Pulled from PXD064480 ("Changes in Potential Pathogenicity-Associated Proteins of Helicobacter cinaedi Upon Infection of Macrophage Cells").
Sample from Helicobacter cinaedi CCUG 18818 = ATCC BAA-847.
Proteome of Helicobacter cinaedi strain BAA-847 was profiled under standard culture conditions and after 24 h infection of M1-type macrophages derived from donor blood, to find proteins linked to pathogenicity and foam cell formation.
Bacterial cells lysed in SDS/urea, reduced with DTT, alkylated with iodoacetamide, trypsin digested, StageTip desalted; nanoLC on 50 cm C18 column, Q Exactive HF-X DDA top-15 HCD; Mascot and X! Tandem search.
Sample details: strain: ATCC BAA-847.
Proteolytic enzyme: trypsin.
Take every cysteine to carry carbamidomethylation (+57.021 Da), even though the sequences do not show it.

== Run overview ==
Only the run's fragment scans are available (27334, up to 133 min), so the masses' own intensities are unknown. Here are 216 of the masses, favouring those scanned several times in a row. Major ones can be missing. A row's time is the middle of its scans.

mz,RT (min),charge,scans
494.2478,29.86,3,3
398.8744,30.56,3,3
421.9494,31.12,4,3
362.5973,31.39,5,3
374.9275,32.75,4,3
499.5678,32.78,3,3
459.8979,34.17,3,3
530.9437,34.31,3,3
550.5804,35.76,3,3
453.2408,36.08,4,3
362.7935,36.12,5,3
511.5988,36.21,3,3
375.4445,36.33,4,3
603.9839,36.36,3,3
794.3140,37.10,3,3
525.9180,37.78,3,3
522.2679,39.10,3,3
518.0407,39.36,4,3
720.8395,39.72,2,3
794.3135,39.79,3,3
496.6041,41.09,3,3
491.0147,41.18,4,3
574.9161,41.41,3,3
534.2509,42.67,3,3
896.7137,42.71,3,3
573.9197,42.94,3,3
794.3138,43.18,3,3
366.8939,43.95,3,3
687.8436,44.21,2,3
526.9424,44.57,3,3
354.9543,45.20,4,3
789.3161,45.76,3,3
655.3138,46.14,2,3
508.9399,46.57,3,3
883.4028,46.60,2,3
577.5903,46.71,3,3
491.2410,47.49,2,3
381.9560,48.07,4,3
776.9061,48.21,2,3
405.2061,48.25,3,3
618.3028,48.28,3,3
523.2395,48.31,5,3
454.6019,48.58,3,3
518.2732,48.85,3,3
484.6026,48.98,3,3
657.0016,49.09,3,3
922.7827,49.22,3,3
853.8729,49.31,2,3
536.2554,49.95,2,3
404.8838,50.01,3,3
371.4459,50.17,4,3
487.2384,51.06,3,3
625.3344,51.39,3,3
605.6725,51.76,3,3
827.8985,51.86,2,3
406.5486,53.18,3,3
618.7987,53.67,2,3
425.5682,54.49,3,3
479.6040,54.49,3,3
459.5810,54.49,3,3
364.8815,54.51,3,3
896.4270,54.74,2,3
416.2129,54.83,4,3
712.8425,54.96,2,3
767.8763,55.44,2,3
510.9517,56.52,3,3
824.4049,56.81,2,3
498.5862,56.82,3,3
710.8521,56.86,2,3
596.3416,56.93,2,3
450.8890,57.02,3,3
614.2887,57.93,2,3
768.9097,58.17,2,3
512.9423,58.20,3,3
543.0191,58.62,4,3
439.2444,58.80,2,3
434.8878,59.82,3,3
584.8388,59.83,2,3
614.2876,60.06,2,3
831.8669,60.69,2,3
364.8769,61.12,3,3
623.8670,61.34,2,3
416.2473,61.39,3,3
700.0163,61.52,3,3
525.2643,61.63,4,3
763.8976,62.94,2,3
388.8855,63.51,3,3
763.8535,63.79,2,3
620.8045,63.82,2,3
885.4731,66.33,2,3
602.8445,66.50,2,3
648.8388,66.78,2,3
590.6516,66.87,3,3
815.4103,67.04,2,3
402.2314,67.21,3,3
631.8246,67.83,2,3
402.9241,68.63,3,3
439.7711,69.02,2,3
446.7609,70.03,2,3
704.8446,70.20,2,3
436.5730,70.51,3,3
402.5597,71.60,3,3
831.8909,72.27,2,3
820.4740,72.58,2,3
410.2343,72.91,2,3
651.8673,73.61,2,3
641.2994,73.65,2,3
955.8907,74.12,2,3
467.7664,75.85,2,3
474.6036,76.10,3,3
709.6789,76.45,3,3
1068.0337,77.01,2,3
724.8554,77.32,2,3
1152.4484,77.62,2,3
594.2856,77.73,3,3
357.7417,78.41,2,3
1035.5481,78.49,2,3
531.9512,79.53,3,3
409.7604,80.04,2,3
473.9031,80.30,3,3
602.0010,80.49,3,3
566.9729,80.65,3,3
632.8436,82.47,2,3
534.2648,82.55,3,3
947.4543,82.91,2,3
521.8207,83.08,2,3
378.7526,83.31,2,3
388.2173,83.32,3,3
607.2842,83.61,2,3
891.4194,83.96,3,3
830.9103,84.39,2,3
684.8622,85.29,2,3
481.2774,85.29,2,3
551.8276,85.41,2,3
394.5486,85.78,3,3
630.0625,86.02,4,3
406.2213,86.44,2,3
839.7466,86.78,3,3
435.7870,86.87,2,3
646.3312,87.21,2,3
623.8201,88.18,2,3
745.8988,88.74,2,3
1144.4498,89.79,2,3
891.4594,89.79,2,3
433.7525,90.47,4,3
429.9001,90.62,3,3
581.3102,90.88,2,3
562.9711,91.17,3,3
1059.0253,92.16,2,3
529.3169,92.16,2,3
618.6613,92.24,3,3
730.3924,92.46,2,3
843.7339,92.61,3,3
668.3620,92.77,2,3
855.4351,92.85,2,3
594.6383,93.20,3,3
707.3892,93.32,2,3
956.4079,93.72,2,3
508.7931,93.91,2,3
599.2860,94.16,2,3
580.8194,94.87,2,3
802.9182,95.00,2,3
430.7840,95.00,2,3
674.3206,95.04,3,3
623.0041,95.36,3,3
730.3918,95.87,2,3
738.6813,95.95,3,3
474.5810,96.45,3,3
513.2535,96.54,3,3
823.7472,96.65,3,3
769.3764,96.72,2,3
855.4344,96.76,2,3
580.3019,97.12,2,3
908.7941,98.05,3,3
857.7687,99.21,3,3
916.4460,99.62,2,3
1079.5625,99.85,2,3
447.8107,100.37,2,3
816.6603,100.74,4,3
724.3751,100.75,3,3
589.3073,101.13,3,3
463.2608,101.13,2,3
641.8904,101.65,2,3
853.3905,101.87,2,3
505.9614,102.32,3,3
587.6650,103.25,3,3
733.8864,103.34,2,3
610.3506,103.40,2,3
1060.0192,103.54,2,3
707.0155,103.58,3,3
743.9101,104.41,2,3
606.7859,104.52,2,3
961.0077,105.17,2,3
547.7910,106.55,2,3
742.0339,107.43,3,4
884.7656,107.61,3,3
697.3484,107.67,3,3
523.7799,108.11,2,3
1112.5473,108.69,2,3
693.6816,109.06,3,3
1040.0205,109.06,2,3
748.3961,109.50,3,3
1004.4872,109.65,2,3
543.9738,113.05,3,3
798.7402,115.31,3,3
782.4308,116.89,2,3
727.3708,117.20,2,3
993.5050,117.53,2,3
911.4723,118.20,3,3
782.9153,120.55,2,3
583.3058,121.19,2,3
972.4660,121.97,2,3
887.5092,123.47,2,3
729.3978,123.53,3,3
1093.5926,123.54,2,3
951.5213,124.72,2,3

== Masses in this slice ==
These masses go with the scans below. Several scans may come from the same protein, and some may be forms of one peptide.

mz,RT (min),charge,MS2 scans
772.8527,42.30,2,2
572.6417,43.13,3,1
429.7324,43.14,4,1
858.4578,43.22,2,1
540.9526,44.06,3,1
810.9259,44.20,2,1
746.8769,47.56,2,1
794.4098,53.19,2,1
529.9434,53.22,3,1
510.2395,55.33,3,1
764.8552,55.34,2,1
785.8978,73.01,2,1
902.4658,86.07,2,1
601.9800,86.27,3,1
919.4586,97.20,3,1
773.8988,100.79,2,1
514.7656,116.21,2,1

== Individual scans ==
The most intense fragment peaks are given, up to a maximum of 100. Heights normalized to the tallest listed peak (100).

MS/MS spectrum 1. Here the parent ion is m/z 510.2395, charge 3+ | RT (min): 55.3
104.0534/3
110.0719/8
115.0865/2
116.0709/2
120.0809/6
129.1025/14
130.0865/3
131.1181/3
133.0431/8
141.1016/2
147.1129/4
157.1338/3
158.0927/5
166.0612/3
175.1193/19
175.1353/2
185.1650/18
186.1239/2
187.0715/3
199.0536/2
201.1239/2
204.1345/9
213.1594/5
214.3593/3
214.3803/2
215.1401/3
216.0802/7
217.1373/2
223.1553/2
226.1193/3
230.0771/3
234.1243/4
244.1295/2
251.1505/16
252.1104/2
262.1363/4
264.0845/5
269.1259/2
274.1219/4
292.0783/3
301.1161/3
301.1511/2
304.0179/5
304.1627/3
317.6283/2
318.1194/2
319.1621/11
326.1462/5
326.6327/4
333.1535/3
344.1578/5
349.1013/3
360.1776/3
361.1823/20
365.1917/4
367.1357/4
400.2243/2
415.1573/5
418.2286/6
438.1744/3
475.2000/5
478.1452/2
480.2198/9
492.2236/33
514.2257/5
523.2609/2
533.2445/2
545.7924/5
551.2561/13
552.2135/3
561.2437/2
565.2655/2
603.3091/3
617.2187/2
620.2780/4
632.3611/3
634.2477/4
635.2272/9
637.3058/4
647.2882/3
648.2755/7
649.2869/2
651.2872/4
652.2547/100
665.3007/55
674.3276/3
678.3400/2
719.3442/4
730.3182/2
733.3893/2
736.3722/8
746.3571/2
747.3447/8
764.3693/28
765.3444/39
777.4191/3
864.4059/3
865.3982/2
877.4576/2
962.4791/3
Proposed peptide: LHNDANVLCMGER
Est. probability: 99%
Protein: Ribose-5-phosphate isomerase B (rpiB, A0AAI8MLS2)
Peak identities: imm M at 104.0534; imm H at 110.0719; imm C(cam) at 133.0431; y1-NH3 at 158.0927; y1 at 175.1193; int(DA) at 187.0715; a2 at 223.1553; int(ND) at 230.0771; b2 at 251.1505; int(HN) at 252.1104; int(CM-CO) at 264.0845; int(LC) at 274.1219; int(CM) at 292.0783; int(NDA) at 301.1161; y2 at 304.1627; y5-H2O^2+ at 317.6283; y5-NH3^2+ at 318.1194; y5^2+ at 326.6327; b6^2+ at 333.1535; y3-NH3 at 344.1578; int(CMG) at 349.1013; y3 at 361.1823; b3 at 365.1917; int(HND) at 367.1357; int(NDAN) at 415.1573; int(HNDA) at 438.1744; y4-NH3 at 475.2000; int(CMGE) at 478.1452; b4 at 480.2198; y4 at 492.2236; a5 at 523.2609; b5-H2O at 533.2445; b5 at 551.2561; y5-H2O at 634.2477; y5-NH3 at 635.2272; a6 at 637.3058; b6-H2O at 647.2882; b6-NH3 at 648.2755; y5 at 652.2547; b6 at 665.3007; a7 at 736.3722; b7-H2O at 746.3571; b7-NH3 at 747.3447; b7 at 764.3693; y6 at 765.3444; y7 at 864.4059; b8 at 877.4576
Probable co-eluting peptide: IVIDKDNTTIVDGK/3 at m/z 510.95, with y1 at 147.1129; y2 at 204.1345; b2 at 213.1594; y3 at 319.1621; y4 at 418.2286; y6 at 632.3611; y9 at 962.4791

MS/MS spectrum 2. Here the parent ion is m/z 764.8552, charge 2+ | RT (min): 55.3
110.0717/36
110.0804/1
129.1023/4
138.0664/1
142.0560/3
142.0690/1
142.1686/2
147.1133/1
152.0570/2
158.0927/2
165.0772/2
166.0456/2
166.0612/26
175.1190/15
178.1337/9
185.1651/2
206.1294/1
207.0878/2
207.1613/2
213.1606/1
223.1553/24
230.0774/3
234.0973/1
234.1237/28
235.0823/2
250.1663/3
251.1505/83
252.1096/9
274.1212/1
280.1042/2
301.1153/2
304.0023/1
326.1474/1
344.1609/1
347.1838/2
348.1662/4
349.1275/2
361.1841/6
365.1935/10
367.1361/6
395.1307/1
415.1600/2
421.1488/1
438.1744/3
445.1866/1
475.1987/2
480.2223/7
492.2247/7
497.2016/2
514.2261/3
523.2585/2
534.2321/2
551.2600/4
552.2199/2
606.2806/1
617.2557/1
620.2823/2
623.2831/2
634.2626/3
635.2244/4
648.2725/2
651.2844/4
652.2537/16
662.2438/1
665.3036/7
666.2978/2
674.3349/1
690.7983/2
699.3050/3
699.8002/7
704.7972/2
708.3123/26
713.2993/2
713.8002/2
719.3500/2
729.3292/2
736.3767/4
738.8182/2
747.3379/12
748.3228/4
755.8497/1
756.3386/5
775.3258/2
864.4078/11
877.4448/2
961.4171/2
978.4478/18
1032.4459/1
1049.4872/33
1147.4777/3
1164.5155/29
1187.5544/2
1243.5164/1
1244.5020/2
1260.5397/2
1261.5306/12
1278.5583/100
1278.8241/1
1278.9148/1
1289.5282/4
The same neutral mass as scan 1, at another charge and at about the same time. Shared peaks include that scan's b4, b5, b6, y1, y3, y4, y5 and y7.
Proposed peptide: LHNDANVLCMGER
Est. probability: 99%
Protein: Ribose-5-phosphate isomerase B (rpiB, A0AAI8MLS2)
Peak identities: imm H at 110.0717; y1-NH3 at 158.0927; y1 at 175.1190; int(VL-CO) at 185.1651; int(VL) at 213.1606; a2 at 223.1553; int(ND) at 230.0774; b2 at 251.1505; int(HN) at 252.1096; int(LC) at 274.1212; int(NDA) at 301.1153; y3-NH3 at 344.1609; b3-H2O at 347.1838; b3-NH3 at 348.1662; y3 at 361.1841; b3 at 365.1935; int(HND) at 367.1361; int(NDAN) at 415.1600; int(HNDA) at 438.1744; y4-NH3 at 475.1987; b4 at 480.2223; y4 at 492.2247; b5-NH3 at 534.2321; b5 at 551.2600; y5-NH3 at 635.2244; b6-NH3 at 648.2725; y5 at 652.2537; b6 at 665.3036; y12-H2O^2+ at 699.3050; y12-NH3^2+ at 699.8002; y12^2+ at 708.3123; b7-NH3 at 747.3379; precursor-H2O^2+ at 755.8497; precursor-NH3^2+ at 756.3386; y7 at 864.4078; y8-NH3 at 961.4171; y8 at 978.4478; y9 at 1049.4872; y10 at 1164.5155; y11-H2O at 1260.5397; y11-NH3 at 1261.5306; y11 at 1278.5583

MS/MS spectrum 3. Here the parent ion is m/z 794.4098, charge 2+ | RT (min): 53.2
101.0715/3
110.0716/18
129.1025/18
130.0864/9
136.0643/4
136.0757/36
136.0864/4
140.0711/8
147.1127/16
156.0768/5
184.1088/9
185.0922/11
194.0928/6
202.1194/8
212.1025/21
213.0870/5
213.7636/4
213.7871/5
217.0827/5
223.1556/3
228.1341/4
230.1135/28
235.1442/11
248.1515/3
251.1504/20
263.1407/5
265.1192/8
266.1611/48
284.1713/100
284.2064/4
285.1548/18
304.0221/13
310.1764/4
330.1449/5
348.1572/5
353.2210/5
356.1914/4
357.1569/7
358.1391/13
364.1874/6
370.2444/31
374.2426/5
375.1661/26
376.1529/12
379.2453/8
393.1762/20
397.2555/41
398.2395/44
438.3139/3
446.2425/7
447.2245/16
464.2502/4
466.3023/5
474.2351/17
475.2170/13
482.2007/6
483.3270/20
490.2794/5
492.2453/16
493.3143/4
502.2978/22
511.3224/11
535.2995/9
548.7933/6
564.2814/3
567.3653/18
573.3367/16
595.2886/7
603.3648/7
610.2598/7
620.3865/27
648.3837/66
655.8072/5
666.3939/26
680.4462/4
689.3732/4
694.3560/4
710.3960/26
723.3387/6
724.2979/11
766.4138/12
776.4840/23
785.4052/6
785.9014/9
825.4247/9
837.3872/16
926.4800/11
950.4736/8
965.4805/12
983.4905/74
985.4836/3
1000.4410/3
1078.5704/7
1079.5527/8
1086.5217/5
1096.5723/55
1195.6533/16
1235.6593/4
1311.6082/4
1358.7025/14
Proposed peptide: QTYVIGTDHAGANLK
Est. probability: 99%
Protein: Ribose-5-phosphate isomerase B (rpiB, A0AAI8MLS2)
Peak identities: a1 at 101.0715; imm H at 110.0716; y1-H2O at 129.1025; y1-NH3 at 130.0864; imm Y at 136.0757; y1 at 147.1127; a2 at 202.1194; b2-H2O at 212.1025; b2-NH3 at 213.0870; b2 at 230.1135; int(GANL) at 356.1914; int(TYV) at 364.1874; y3 at 374.2426; b3-H2O at 375.1661; b3-NH3 at 376.1529; b3 at 393.1762; a4 at 464.2502; b4-H2O at 474.2351; b4-NH3 at 475.2170; b4 at 492.2453; y5 at 502.2978; y11^2+ at 548.7933; y6 at 573.3367; b13-H2O^2+ at 655.8072; y7 at 710.3960; precursor-H2O^2+ at 785.4052; precursor-NH3^2+ at 785.9014; y8 at 825.4247; y9 at 926.4800; y10-H2O at 965.4805; y10 at 983.4905; y11-H2O at 1078.5704; y11-NH3 at 1079.5527; b10 at 1086.5217; y11 at 1096.5723; y12 at 1195.6533; b13-NH3 at 1311.6082; y13 at 1358.7025

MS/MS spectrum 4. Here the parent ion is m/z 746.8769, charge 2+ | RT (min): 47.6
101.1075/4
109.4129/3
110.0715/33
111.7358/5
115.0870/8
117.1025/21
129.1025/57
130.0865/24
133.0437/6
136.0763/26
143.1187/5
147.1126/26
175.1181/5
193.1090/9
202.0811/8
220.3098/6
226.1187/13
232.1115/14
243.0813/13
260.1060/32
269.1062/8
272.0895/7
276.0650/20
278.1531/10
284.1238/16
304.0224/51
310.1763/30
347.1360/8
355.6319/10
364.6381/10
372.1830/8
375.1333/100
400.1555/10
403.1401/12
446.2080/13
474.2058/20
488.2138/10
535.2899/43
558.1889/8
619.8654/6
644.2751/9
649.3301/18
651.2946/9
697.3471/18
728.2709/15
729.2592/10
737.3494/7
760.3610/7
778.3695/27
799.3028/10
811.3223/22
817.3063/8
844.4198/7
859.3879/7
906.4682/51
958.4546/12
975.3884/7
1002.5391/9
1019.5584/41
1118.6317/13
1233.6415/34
Proposed peptide: VCDVLKENPQYK
Est. probability: 99%
Protein: Ribose-5-phosphate isomerase B (rpiB, A0AAI8MLS2)
Peak identities: imm K at 101.1075; y1-H2O at 129.1025; y1-NH3 at 130.0865; imm C(cam) at 133.0437; imm Y at 136.0763; y1 at 147.1126; int(PQ) at 226.1187; a2 at 232.1115; b2 at 260.1060; int(CD) at 276.0650; y2 at 310.1763; a3 at 347.1360; b3 at 375.1333; a4 at 446.2080; b4 at 474.2058; int(CDVL) at 488.2138; y4 at 535.2899; y5 at 649.3301; y11^2+ at 697.3471; y6-H2O at 760.3610; y6 at 778.3695; b7 at 844.4198; y7 at 906.4682; b8 at 958.4546; y8-NH3 at 1002.5391; y8 at 1019.5584; y9 at 1118.6317; y10 at 1233.6415

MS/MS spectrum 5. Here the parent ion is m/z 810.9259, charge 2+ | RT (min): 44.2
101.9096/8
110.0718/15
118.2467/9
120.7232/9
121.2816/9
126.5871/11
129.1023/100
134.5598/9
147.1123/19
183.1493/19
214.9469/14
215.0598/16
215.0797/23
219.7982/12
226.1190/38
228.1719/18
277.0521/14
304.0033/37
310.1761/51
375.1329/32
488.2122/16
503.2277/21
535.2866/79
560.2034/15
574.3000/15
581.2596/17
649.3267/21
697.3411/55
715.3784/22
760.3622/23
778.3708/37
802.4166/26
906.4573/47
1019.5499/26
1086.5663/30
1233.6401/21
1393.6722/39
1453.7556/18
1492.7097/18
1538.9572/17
Against scan 4, the neutral mass is about 128.10 Da heavier. Recurring here: that scan's y2, y4, y5, y6, y7, y8, y10 and y11^2+. Moved by the same mass: that scan's b3 to 503.2277 (b4 here), b8 to 1086.5663 (b9 here).
Proposed peptide: KVCDVLKENPQYK
Est. probability: 99%
Protein: Ribose-5-phosphate isomerase B (rpiB, A0AAI8MLS2)
Peak identities: y1-H2O at 129.1023; y1 at 147.1123; int(PQ) at 226.1190; b2 at 228.1719; y2 at 310.1761; int(VCD) at 375.1329; b4 at 503.2277; y4 at 535.2866; y5 at 649.3267; y11^2+ at 697.3411; b6 at 715.3784; y6-H2O at 760.3622; y6 at 778.3708; precursor-NH3^2+ at 802.4166; y7 at 906.4573; y8 at 1019.5499; b9 at 1086.5663; y10 at 1233.6401; y11 at 1393.6722

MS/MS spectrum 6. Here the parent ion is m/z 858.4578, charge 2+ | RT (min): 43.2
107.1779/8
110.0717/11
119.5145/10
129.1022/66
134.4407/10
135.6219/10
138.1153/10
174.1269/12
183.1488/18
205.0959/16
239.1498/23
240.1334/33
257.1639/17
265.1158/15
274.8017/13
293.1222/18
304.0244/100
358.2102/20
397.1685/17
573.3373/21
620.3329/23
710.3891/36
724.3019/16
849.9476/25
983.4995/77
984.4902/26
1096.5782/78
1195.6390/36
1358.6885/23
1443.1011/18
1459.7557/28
Compared with scan 3, this peptide measures about 128.10 Da heavier. The peaks in common include scan 3's y6, y7, y10, y11, y12 and y13. Shifted by that mass: that scan's b2 to 358.2102 (b3 here), b4 to 620.3329 (b5 here).
Proposed peptide: KQTYVIGTDHAGANLK
Est. probability: 90%
Protein: Ribose-5-phosphate isomerase B (rpiB, A0AAI8MLS2)
Peak identities: imm H at 110.0717; y1-H2O at 129.1022; b2-H2O at 239.1498; b2-NH3 at 240.1334; b2 at 257.1639; b3 at 358.2102; y6 at 573.3373; b5 at 620.3329; y7 at 710.3891; precursor-NH3^2+ at 849.9476; y10 at 983.4995; y11 at 1096.5782; y12 at 1195.6390; y13 at 1358.6885; y14 at 1459.7557

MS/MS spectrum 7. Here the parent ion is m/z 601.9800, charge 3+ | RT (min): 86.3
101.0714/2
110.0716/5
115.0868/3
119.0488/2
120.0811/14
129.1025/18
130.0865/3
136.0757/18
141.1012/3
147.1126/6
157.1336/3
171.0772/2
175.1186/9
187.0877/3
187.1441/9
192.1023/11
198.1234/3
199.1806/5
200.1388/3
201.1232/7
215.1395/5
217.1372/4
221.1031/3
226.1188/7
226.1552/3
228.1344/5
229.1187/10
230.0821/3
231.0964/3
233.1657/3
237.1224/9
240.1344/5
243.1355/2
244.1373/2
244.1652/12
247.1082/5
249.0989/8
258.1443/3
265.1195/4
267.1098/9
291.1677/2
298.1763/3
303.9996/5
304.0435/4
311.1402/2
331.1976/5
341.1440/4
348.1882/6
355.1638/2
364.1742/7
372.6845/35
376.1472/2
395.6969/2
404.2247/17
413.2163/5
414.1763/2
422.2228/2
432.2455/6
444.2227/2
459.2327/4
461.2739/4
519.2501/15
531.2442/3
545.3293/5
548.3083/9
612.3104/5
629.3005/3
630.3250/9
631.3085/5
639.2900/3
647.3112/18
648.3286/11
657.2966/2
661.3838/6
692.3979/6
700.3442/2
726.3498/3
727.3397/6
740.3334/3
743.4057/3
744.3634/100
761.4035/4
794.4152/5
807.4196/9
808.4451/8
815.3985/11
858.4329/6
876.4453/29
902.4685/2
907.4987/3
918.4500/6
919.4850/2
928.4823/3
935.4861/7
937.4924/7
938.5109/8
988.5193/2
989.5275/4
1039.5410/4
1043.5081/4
Proposed peptide: EKGFSVIDLAPQDTQR
Est. probability: 99%
Protein: Ribose-5-phosphate isomerase B (rpiB, A0AAI8MLS2)
Peak identities: imm Q at 101.0714; imm F at 120.0811; y1 at 175.1186; int(PQ-CO) at 198.1234; int(ID-CO) at 201.1232; int(PQ) at 226.1188; int(ID) at 229.1187; b2-H2O at 240.1344; b2 at 258.1443; int(PQD) at 341.1440; y6-NH3^2+ at 364.1742; y6^2+ at 372.6845; y3 at 404.2247; b4-H2O at 444.2227; y4 at 519.2501; y5-H2O at 629.3005; b6-H2O at 630.3250; b6-NH3 at 631.3085; y5 at 647.3112; b6 at 648.3286; y6-H2O at 726.3498; y6-NH3 at 727.3397; b7-H2O at 743.4057; y6 at 744.3634; y7 at 815.3985; b8-H2O at 858.4329; b8 at 876.4453; precursor^2+ at 902.4685; y8 at 928.4823; b9 at 989.5275; y9 at 1043.5081
Probable co-eluting peptide: YTEFLSLGGSK/2 at m/z 601.31, with y1 at 147.1126; b2 at 265.1195; y3 at 291.1677; y4 at 348.1882; y5 at 461.2739; y7 at 661.3838; y9 at 937.4924

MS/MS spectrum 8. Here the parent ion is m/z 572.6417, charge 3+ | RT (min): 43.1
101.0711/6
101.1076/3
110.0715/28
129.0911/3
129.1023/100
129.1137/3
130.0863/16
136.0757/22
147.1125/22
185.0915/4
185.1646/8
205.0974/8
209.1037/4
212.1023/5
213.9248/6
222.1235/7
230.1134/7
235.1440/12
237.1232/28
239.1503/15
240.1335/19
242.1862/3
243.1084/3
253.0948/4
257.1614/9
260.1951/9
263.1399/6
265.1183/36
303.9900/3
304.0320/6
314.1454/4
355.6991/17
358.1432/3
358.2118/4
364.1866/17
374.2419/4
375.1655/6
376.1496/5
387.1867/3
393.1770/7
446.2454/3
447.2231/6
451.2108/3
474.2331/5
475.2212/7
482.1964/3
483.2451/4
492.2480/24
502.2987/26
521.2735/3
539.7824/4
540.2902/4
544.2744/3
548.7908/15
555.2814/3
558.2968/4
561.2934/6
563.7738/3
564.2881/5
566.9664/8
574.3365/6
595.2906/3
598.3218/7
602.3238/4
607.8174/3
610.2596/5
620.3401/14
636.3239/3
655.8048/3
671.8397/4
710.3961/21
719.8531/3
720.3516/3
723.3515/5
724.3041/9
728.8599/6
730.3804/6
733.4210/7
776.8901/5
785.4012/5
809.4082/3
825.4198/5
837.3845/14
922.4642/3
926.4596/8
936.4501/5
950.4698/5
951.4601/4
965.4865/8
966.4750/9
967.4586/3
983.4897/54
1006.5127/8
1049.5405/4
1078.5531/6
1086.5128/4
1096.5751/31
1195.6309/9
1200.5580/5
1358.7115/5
Same neutral mass as scan 6, in a different charge state and at about the same time. Shared peaks include that scan's b2, b3, b5, y7, y10, y11, y12 and y13.
Proposed peptide: KQTYVIGTDHAGANLK
Est. probability: 99%
Protein: Ribose-5-phosphate isomerase B (rpiB, A0AAI8MLS2)
Peak identities: imm Q at 101.0711; a1 at 101.1076; imm H at 110.0715; y1-H2O at 129.1023; y1-NH3 at 130.0863; imm Y at 136.0757; y1 at 147.1125; int(HA) at 209.1037; int(QT-H2O) at 212.1023; int(QT) at 230.1134; int(YV-CO) at 235.1440; int(TY-CO) at 237.1232; b2-H2O at 239.1503; b2-NH3 at 240.1335; y2-H2O at 242.1862; int(GAN) at 243.1084; int(DH) at 253.0948; b2 at 257.1614; y2 at 260.1951; int(YV) at 263.1399; int(TY) at 265.1183; int(AGAN) at 314.1454; y7^2+ at 355.6991; b3 at 358.2118; int(TYV) at 364.1866; y3 at 374.2419; int(QTY-H2O) at 375.1655; int(IGTD) at 387.1867; int(QTY) at 393.1770; b8^2+ at 446.2454; y10-H2O^2+ at 483.2451; y10^2+ at 492.2480; y5 at 502.2987; b4 at 521.2735; y11-H2O^2+ at 539.7824; y11^2+ at 548.7908; b10-NH3^2+ at 563.7738; precursor-NH3^3+ at 566.9664; y12^2+ at 598.3218; b5-H2O at 602.3238; b11^2+ at 607.8174; b5 at 620.3401; b12^2+ at 636.3239; b13^2+ at 671.8397; y7 at 710.3961; b14-H2O^2+ at 719.8531; b14-NH3^2+ at 720.3516; b14^2+ at 728.8599; y14^2+ at 730.3804; b6 at 733.4210; b15-NH3^2+ at 776.8901; b15^2+ at 785.4012; y8 at 825.4198; y9 at 926.4596; y10-H2O at 965.4865; y10-NH3 at 966.4750; y10 at 983.4897; b9 at 1006.5127; y11-H2O at 1078.5531; y11 at 1096.5751; y12 at 1195.6309; y13 at 1358.7115

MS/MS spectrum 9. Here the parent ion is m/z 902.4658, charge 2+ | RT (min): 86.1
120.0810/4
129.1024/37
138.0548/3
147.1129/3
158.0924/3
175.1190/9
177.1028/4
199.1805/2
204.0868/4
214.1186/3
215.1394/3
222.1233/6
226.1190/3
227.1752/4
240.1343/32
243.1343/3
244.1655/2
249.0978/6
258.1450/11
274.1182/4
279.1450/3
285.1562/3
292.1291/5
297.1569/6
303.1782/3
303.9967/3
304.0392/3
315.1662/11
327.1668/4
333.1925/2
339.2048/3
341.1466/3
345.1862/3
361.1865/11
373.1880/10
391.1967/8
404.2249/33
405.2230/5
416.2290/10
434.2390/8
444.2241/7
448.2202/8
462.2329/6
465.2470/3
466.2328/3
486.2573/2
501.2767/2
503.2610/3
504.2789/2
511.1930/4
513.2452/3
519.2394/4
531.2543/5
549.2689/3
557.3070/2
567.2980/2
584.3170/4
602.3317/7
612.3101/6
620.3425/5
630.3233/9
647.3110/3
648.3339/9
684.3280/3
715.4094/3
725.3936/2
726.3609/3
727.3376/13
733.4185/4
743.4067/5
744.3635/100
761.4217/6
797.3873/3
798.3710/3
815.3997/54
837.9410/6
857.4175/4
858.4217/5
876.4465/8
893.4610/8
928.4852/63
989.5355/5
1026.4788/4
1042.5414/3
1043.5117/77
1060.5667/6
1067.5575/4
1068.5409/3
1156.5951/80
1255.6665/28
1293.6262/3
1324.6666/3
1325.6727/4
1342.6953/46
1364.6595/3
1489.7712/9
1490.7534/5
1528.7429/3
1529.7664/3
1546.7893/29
The same neutral mass as scan 7, in a different charge state and at about the same time. Shared peaks include that scan's b9, y1, y3, y5, y6, y7, y8 and y9.
Proposed peptide: EKGFSVIDLAPQDTQR
Est. probability: 99%
Protein: Ribose-5-phosphate isomerase B (rpiB, A0AAI8MLS2)
Peak identities: imm F at 120.0810; y1-NH3 at 158.0924; y1 at 175.1190; int(PQ) at 226.1190; b2-H2O at 240.1343; b2 at 258.1450; int(GFS-H2O) at 274.1182; int(GFS) at 292.1291; b3-H2O at 297.1569; y2 at 303.1782; b3 at 315.1662; int(KGF) at 333.1925; int(PQD) at 341.1466; int(GFSV) at 391.1967; y3 at 404.2249; a4 at 434.2390; b4-H2O at 444.2241; b4 at 462.2329; b5-H2O at 531.2543; b5 at 549.2689; a6 at 620.3425; b6-H2O at 630.3233; y5 at 647.3110; b6 at 648.3339; y6-NH3 at 727.3376; b7-H2O at 743.4067; y6 at 744.3635; b7 at 761.4217; y7-H2O at 797.3873; y7-NH3 at 798.3710; y7 at 815.3997; y15^2+ at 837.9410; b8 at 876.4465; precursor-H2O^2+ at 893.4610; y8 at 928.4852; b9 at 989.5355; y9-NH3 at 1026.4788; y9 at 1043.5117; b10 at 1060.5667; y10 at 1156.5951; y11 at 1255.6665; y12-NH3 at 1325.6727; y12 at 1342.6953; y13 at 1489.7712; y14-NH3 at 1529.7664; y14 at 1546.7893

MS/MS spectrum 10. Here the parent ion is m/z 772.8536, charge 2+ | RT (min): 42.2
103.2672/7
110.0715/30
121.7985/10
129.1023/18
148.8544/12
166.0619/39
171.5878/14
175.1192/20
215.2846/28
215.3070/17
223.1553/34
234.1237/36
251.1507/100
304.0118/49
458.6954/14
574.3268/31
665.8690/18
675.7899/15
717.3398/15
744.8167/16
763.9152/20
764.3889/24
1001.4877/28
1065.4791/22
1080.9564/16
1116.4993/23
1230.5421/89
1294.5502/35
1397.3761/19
Compared with scan 2, the neutral mass is about 16.00 Da heavier. The peaks in common include scan 2's b2 and y1. Shifted by that mass: that scan's y9 to 1065.4791, y11 to 1294.5502.
Proposed peptide: LHNDANVLCM[+15.9949]GER
Est. probability: 90%
Protein: Ribose-5-phosphate isomerase B (rpiB, A0AAI8MLS2)
Peak identities: imm H at 110.0715; y1 at 175.1192; a2 at 223.1553; b2 at 251.1507; y6-CH4SO at 717.3398; y9-CH4SO at 1001.4877; y9 at 1065.4791; y11 at 1294.5502

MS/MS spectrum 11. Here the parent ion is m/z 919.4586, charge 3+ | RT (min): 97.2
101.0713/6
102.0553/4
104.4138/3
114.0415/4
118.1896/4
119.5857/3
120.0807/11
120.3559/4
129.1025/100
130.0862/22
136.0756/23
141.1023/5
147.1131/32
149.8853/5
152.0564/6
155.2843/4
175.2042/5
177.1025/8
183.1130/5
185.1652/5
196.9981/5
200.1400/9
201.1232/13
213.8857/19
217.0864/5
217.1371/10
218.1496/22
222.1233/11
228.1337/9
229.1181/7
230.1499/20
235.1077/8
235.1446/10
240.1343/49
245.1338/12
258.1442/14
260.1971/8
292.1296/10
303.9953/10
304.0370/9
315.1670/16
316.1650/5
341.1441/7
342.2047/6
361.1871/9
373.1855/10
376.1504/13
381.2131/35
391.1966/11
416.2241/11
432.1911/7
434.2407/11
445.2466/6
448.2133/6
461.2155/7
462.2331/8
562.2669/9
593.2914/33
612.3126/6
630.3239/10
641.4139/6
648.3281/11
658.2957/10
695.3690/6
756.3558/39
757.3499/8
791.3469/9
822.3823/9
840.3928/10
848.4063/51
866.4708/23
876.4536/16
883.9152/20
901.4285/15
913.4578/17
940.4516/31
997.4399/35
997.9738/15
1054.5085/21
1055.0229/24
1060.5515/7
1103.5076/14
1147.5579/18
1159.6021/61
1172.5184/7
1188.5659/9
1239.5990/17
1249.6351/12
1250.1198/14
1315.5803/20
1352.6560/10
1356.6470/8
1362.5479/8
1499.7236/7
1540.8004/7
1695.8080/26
Proposed peptide: EKGFSVIDLAPQDTQRVDYPDYAK as its M+1 isotope
Est. probability: 99%
Protein: Ribose-5-phosphate isomerase B (rpiB, A0AAI8MLS2)
Peak identities: imm Q at 101.0713; a1 at 102.0553; imm F at 120.0807; y1-H2O at 129.1025; y1-NH3 at 130.0862; imm Y at 136.0756; y1 at 147.1131; y2-H2O at 200.1400; y2-NH3 at 201.1232; y2 at 218.1496; int(ID) at 229.1181; a2 at 230.1499; int(FS) at 235.1077; b2-H2O at 240.1343; b2 at 258.1442; int(GFS) at 292.1296; b3 at 315.1670; int(PQD) at 341.1441; int(DYP) at 376.1504; y3 at 381.2131; int(GFSV) at 391.1966; a4 at 434.2407; b4 at 462.2331; y5 at 593.2914; b6-H2O at 630.3239; b6 at 648.3281; y6 at 756.3558; y13-NH3^2+ at 791.3469; y14^2+ at 848.4063; b8 at 876.4536; y15^2+ at 883.9152; precursor-NH3^3+ at 913.4578; y16^2+ at 940.4516; y17^2+ at 997.9738; y18^2+ at 1054.5085; b10 at 1060.5515; y20^2+ at 1147.5579; y22^2+ at 1249.6351; y14 at 1695.8080

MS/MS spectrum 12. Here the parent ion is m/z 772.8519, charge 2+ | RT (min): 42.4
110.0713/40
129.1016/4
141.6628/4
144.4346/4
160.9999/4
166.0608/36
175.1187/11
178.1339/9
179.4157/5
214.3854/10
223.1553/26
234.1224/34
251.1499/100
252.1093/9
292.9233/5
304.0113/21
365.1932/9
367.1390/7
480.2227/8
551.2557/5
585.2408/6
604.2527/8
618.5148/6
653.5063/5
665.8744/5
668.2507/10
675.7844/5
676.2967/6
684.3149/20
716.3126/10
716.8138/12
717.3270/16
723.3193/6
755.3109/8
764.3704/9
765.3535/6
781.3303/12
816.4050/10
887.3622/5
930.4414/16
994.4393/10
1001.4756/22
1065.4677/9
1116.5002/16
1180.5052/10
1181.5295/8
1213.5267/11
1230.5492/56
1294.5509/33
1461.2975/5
The same precursor as scan 10 and at about the same time. The peaks in common include that scan's b2, y1, y9 and y11.
Proposed peptide: LHNDANVLCM[+15.9949]GER
Est. probability: 99%
Protein: Ribose-5-phosphate isomerase B (rpiB, A0AAI8MLS2)
Peak identities: imm H at 110.0713; y1 at 175.1187; a2 at 223.1553; b2 at 251.1499; int(HN) at 252.1093; b3 at 365.1932; b4 at 480.2227; b5 at 551.2557; y5-CH4SO at 604.2527; y5 at 668.2507; y12^2+ at 716.3126; y12^2+ isotope at 716.8138; b7 at 764.3704; y6 at 781.3303; y7-CH4SO at 816.4050; y8-CH4SO at 930.4414; y8 at 994.4393; y9-CH4SO at 1001.4756; y9 at 1065.4677; y10 at 1180.5052; y11-CH4SO at 1230.5492; y11 at 1294.5509

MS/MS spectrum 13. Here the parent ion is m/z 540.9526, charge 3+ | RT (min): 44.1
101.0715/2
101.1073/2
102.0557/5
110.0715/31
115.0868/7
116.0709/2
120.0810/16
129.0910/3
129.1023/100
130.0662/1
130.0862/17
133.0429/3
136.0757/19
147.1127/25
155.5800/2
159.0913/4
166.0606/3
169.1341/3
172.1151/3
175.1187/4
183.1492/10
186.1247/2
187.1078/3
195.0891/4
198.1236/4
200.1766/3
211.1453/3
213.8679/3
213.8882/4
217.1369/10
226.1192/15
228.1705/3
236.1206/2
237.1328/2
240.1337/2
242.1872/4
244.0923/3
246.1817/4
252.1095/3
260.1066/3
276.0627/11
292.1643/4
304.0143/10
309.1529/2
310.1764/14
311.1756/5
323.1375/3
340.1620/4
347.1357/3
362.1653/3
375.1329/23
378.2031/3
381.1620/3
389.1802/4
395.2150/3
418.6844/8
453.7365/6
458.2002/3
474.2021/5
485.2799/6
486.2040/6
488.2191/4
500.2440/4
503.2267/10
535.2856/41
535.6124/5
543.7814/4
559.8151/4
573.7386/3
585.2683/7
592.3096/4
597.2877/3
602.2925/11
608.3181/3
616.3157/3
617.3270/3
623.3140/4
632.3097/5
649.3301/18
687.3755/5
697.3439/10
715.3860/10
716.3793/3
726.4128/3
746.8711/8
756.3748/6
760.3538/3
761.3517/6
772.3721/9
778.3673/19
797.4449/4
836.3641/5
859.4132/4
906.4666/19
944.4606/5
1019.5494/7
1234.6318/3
Same neutral mass as scan 5, in a different charge state and at about the same time. Recurring here: scan 5's y1, y2, y4, y5, y6, y7, y8 and y11^2+.
Proposed peptide: KVCDVLKENPQYK
Est. probability: 99%
Protein: Ribose-5-phosphate isomerase B (rpiB, A0AAI8MLS2)
Peak identities: imm Q at 101.0715; a1 at 101.1073; imm E at 102.0557; y1-H2O at 129.1023; y1-NH3 at 130.0862; imm C(cam) at 133.0429; imm Y at 136.0757; y1 at 147.1127; a2 at 200.1766; b2-NH3 at 211.1453; b2 at 228.1705; y2-H2O at 292.1643; y2 at 310.1764; int(NPQ) at 340.1620; int(VCD) at 375.1329; int(PQY) at 389.1802; y7^2+ at 453.7365; int(VCDV) at 474.2021; b4-NH3 at 486.2040; int(CDVL) at 488.2191; b4 at 503.2267; y4 at 535.2856; b9^2+ at 543.7814; y9^2+ at 559.8151; b5-NH3 at 585.2683; b10^2+ at 592.3096; b5 at 602.2925; y10-H2O^2+ at 608.3181; y10^2+ at 617.3270; y5-NH3 at 632.3097; y5 at 649.3301; y11^2+ at 697.3439; b6 at 715.3860; y12^2+ at 746.8711; y6-H2O at 760.3538; y6-NH3 at 761.3517; y6 at 778.3673; y7 at 906.4666; y8 at 1019.5494

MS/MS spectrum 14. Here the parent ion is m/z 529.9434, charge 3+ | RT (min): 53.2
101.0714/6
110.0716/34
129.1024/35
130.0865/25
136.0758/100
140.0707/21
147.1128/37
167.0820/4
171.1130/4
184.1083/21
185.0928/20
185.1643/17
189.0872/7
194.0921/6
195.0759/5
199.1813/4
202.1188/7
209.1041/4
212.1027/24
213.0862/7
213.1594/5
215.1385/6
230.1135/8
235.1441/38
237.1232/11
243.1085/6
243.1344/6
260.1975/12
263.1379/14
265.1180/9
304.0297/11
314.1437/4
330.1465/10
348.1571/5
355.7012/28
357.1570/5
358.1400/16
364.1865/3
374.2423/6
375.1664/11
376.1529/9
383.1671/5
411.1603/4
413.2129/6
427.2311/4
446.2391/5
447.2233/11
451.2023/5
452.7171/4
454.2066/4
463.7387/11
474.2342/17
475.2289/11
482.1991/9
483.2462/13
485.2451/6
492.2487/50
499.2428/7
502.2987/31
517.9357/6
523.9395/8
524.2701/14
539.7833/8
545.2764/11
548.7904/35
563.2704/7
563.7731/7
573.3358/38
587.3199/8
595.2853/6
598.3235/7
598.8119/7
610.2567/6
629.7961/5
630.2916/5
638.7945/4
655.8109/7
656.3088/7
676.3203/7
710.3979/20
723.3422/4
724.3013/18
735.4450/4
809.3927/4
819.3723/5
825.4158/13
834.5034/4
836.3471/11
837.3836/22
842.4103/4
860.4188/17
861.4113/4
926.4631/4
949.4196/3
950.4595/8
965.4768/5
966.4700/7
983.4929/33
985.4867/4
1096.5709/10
The same neutral mass as scan 3, in a different charge state and at about the same time. The peaks in common include that scan's y5, y6, y7, y8, y9, y10, y11 and y11^2+.
Proposed peptide: QTYVIGTDHAGANLK
Est. probability: 99%
Protein: Ribose-5-phosphate isomerase B (rpiB, A0AAI8MLS2)
Peak identities: a1 at 101.0714; imm H at 110.0716; y1-H2O at 129.1024; y1-NH3 at 130.0865; imm Y at 136.0758; y1 at 147.1128; int(IG) at 171.1130; int(VI-CO) at 185.1643; a2 at 202.1188; int(HA) at 209.1041; b2-H2O at 212.1027; b2-NH3 at 213.0862; int(VI) at 213.1594; b2 at 230.1135; int(YV-CO) at 235.1441; int(TY-CO) at 237.1232; int(GAN) at 243.1085; y2 at 260.1975; int(YV) at 263.1379; int(TY) at 265.1180; int(AGAN) at 314.1437; y7^2+ at 355.7012; int(TYV) at 364.1865; y3 at 374.2423; b3-H2O at 375.1664; b3-NH3 at 376.1529; int(GTDH) at 411.1603; y8^2+ at 413.2129; y9^2+ at 463.7387; b4-H2O at 474.2342; y10-H2O^2+ at 483.2462; b4 at 492.2487; b9-H2O^2+ at 499.2428; y5 at 502.2987; precursor-H2O^3+ at 523.9395; precursor-NH3^3+ at 524.2701; y11-H2O^2+ at 539.7833; y11^2+ at 548.7904; b11-H2O^2+ at 563.2704; b11-H2O^2+ isotope at 563.7731; y6 at 573.3358; b5-H2O at 587.3199; y12^2+ at 598.3235; b13-H2O^2+ at 655.8109; b13-NH3^2+ at 656.3088; y7 at 710.3979; y8 at 825.4158; b8-H2O at 860.4188; y9 at 926.4631; y10-H2O at 965.4768; y10-NH3 at 966.4700; y10 at 983.4929; y11 at 1096.5709

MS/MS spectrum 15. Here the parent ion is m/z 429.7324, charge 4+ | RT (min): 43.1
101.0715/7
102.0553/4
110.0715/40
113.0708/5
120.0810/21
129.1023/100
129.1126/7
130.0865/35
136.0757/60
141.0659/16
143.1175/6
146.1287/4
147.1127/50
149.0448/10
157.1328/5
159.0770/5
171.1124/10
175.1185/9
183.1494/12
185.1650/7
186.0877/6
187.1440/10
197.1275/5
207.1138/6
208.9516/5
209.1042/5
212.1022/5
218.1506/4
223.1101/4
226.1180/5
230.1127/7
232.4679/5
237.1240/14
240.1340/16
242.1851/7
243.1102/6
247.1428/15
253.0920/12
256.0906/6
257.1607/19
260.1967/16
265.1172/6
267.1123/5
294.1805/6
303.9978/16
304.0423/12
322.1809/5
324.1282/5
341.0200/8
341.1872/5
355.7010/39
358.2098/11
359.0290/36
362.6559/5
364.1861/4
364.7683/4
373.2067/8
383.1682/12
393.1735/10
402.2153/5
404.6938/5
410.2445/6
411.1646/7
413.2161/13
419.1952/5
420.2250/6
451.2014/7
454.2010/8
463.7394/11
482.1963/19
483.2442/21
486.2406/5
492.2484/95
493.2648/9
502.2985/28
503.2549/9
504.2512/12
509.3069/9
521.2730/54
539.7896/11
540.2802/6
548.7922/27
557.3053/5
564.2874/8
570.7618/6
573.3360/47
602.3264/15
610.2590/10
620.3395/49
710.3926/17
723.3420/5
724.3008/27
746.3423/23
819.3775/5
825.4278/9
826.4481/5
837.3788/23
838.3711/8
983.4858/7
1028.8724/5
Same neutral mass as scan 6, at another charge and at about the same time. The peaks in common include that scan's b2, b3, b5, y6, y7 and y10.
Proposed peptide: KQTYVIGTDHAGANLK
Est. probability: 99%
Protein: Ribose-5-phosphate isomerase B (rpiB, A0AAI8MLS2)
Peak identities: imm Q at 101.0715; imm H at 110.0715; b2-H2O^2+ at 120.0810; y1-H2O at 129.1023; y1-NH3 at 130.0865; imm Y at 136.0757; int(GT-H2O) at 141.0659; int(IG-CO) at 143.1175; y1 at 147.1127; int(GT) at 159.0770; int(IG) at 171.1124; int(AN) at 186.0877; int(HA) at 209.1042; int(QT-H2O) at 212.1022; int(QT) at 230.1127; int(TY-CO) at 237.1240; b2-NH3 at 240.1340; y2-H2O at 242.1851; int(GAN) at 243.1102; int(DH) at 253.0920; b2 at 257.1607; y2 at 260.1967; int(TY) at 265.1172; int(DHA) at 324.1282; b3-NH3 at 341.1872; y7^2+ at 355.7010; b3 at 358.2098; int(TYV) at 364.1861; int(GTDH) at 411.1646; y8^2+ at 413.2161; y9^2+ at 463.7394; y10-H2O^2+ at 483.2442; b14^3+ at 486.2406; y10^2+ at 492.2484; y5 at 502.2985; b4-H2O at 503.2549; b4-NH3 at 504.2512; b4 at 521.2730; y11-H2O^2+ at 539.7896; y11-NH3^2+ at 540.2802; y11^2+ at 548.7922; y6 at 573.3360; b5-H2O at 602.3264; b5 at 620.3395; y7 at 710.3926; y8 at 825.4278; y10 at 983.4858

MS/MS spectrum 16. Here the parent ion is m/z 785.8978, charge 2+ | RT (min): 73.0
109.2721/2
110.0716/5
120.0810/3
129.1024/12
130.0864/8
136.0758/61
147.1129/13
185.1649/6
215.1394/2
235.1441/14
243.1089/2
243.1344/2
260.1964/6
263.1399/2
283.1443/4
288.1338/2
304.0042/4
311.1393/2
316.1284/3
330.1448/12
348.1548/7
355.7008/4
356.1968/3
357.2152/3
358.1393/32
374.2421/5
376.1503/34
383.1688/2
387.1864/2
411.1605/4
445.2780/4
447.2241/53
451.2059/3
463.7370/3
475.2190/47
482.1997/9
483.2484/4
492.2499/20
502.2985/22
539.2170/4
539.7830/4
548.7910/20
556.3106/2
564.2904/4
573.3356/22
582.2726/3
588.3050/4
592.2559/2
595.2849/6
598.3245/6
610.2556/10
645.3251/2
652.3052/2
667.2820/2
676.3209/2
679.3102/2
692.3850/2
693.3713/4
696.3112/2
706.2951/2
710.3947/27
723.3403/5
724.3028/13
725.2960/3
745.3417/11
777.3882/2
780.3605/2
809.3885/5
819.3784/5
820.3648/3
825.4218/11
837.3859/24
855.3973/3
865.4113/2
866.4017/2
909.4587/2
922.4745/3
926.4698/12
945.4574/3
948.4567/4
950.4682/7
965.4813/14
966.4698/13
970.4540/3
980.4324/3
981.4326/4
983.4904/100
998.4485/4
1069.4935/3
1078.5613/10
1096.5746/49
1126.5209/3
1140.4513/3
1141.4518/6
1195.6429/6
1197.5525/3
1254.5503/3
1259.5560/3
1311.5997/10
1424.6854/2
Relative to scan 3, the neutral mass is about 17.02 Da lighter. The peaks in common include scan 3's y6, y7, y8, y9, y10, y11, y11^2+ and y12. Shifted by that mass: that scan's b3 to 376.1503, b4 to 475.2190, b10 to 1069.4935.
Proposed peptide: [-17.0265]-QTYVIGTDHAGANLK
Est. probability: 99%
Protein: Ribose-5-phosphate isomerase B (rpiB, A0AAI8MLS2)
Peak identities: imm H at 110.0716; y1-H2O at 129.1024; y1-NH3 at 130.0864; imm Y at 136.0758; y1 at 147.1129; int(YV-CO) at 235.1441; int(GAN) at 243.1089; y2 at 260.1964; int(YV) at 263.1399; a3 at 348.1548; y7^2+ at 355.7008; y3-NH3 at 357.2152; b3-H2O at 358.1393; y3 at 374.2421; b3 at 376.1503; int(IGTD) at 387.1864; int(GTDH) at 411.1605; y4 at 445.2780; a4 at 447.2241; y9^2+ at 463.7370; b4 at 475.2190; y10-H2O^2+ at 483.2484; y10^2+ at 492.2499; y5 at 502.2985; y11-H2O^2+ at 539.7830; y11^2+ at 548.7910; y6-NH3 at 556.3106; y6 at 573.3356; b5 at 588.3050; y12^2+ at 598.3245; b6 at 645.3251; y7-NH3 at 693.3713; y7 at 710.3947; precursor-NH3^2+ at 777.3882; y8 at 825.4218; y9 at 926.4698; y10-H2O at 965.4813; y10-NH3 at 966.4698; b9-NH3 at 981.4326; y10 at 983.4904; b10 at 1069.4935; y11-H2O at 1078.5613; y11 at 1096.5746; b11 at 1126.5209; y12 at 1195.6429; b12 at 1197.5525; b13 at 1311.5997; b14 at 1424.6854

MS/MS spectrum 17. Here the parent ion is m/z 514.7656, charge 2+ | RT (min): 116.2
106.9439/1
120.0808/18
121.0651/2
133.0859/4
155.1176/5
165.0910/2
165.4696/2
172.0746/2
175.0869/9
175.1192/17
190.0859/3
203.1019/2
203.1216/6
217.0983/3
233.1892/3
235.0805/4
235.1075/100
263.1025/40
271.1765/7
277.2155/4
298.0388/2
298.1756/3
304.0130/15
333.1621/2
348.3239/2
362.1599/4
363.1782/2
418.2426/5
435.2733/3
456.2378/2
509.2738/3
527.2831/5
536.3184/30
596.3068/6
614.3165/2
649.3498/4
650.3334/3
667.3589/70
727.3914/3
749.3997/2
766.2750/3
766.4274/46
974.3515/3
Proposed peptide: DFVMTFLR
Est. probability: 99%
Protein: Ribose-5-phosphate isomerase B (rpiB, A0AAI8MLS2)
Peak identities: imm F at 120.0808; y1 at 175.1192; a2 at 235.1075; b2 at 263.1025; y2-NH3 at 271.1765; y3-NH3 at 418.2426; y3 at 435.2733; y4 at 536.3184; y5-H2O at 649.3498; y5-NH3 at 650.3334; y5 at 667.3589; y6-NH3 at 749.3997; y6 at 766.4274

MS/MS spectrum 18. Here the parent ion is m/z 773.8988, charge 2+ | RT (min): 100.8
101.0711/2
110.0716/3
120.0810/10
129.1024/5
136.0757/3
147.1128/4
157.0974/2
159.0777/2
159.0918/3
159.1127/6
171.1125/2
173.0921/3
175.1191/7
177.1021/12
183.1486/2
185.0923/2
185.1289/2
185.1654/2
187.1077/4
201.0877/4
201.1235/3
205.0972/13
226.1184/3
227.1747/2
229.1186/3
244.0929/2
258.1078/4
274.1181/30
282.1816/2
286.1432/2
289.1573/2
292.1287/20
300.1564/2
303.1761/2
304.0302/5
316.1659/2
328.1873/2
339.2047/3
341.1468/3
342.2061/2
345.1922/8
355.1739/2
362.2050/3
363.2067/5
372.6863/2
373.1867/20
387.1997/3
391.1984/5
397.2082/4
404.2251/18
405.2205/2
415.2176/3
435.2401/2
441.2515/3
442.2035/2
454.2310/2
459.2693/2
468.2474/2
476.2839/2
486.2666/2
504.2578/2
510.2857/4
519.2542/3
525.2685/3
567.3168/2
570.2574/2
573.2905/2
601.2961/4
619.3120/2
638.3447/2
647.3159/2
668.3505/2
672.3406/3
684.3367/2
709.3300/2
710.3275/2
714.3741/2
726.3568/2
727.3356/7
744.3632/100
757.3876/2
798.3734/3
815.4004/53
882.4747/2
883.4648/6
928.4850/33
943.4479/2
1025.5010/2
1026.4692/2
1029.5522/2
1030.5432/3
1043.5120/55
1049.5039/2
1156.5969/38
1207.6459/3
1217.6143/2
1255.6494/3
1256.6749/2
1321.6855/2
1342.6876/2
Compared with scan 9, the neutral mass is about 257.13 Da lighter. Shared peaks include that scan's y3, y5, y6, y7, y8, y9, y10 and y12. Shifted by that mass: scan 9's b4 to 205.0972 (b2 here), b5 to 292.1287 (b3 here), b6 to 391.1984 (b4 here), b8 to 619.3120 (b6 here).
Proposed peptide: GFSVIDLAPQDTQR
Est. probability: 99%
Protein: Ribose-5-phosphate isomerase B (rpiB, A0AAI8MLS2)
Peak identities: imm Q at 101.0711; imm F at 120.0810; int(SV-CO) at 159.1127; y1 at 175.1191; a2 at 177.1021; int(LA) at 185.1289; int(SV) at 187.1077; int(ID-CO) at 201.1235; b2 at 205.0972; int(PQ) at 226.1184; int(ID) at 229.1186; int(QD) at 244.0929; b3-H2O at 274.1181; int(LAP) at 282.1816; b3 at 292.1287; int(DLA) at 300.1564; y2 at 303.1761; int(VID) at 328.1873; int(PQD) at 341.1468; b4-H2O at 373.1867; y3-NH3 at 387.1997; b4 at 391.1984; int(DLAP) at 397.2082; y3 at 404.2251; int(SVID) at 415.2176; b5-H2O at 486.2666; y4 at 519.2542; b6-H2O at 601.2961; b6 at 619.3120; y5 at 647.3159; y6-H2O at 726.3568; y6-NH3 at 727.3356; y6 at 744.3632; y7-NH3 at 798.3734; y7 at 815.4004; b9-H2O at 882.4747; y8 at 928.4850; y9-H2O at 1025.5010; y9 at 1043.5120; y10 at 1156.5969; y12 at 1342.6876

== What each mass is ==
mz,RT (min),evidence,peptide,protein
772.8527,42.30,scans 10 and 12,LHNDANVLCM[+15.9949]GER,rpiB
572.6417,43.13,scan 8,KQTYVIGTDHAGANLK,rpiB
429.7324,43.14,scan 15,KQTYVIGTDHAGANLK,rpiB
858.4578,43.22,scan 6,KQTYVIGTDHAGANLK,rpiB
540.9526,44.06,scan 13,KVCDVLKENPQYK,rpiB
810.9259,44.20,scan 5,KVCDVLKENPQYK,rpiB
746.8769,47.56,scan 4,VCDVLKENPQYK,rpiB
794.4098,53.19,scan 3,QTYVIGTDHAGANLK,rpiB
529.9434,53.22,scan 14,QTYVIGTDHAGANLK,rpiB
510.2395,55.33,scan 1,LHNDANVLCMGER,rpiB
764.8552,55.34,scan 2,LHNDANVLCMGER,rpiB
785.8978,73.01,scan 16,[-17.0265]-QTYVIGTDHAGANLK,rpiB
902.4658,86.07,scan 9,EKGFSVIDLAPQDTQR,rpiB
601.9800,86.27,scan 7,EKGFSVIDLAPQDTQR,rpiB
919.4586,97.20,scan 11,EKGFSVIDLAPQDTQRVDYPDYAK as its M+1 isotope,rpiB
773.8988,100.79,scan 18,GFSVIDLAPQDTQR,rpiB
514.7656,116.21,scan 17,DFVMTFLR,rpiB

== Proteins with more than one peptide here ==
- Scans 1, 2, 3, 4, 5, 6, 7, 8, 9, 10, 11, 12, 13, 14, 15, 16, 17 and 18: 9 peptides of Ribose-5-phosphate isomerase B (rpiB, A0AAI8MLS2). These scans cover residues 6-66 and 103-115 of its 150 residues.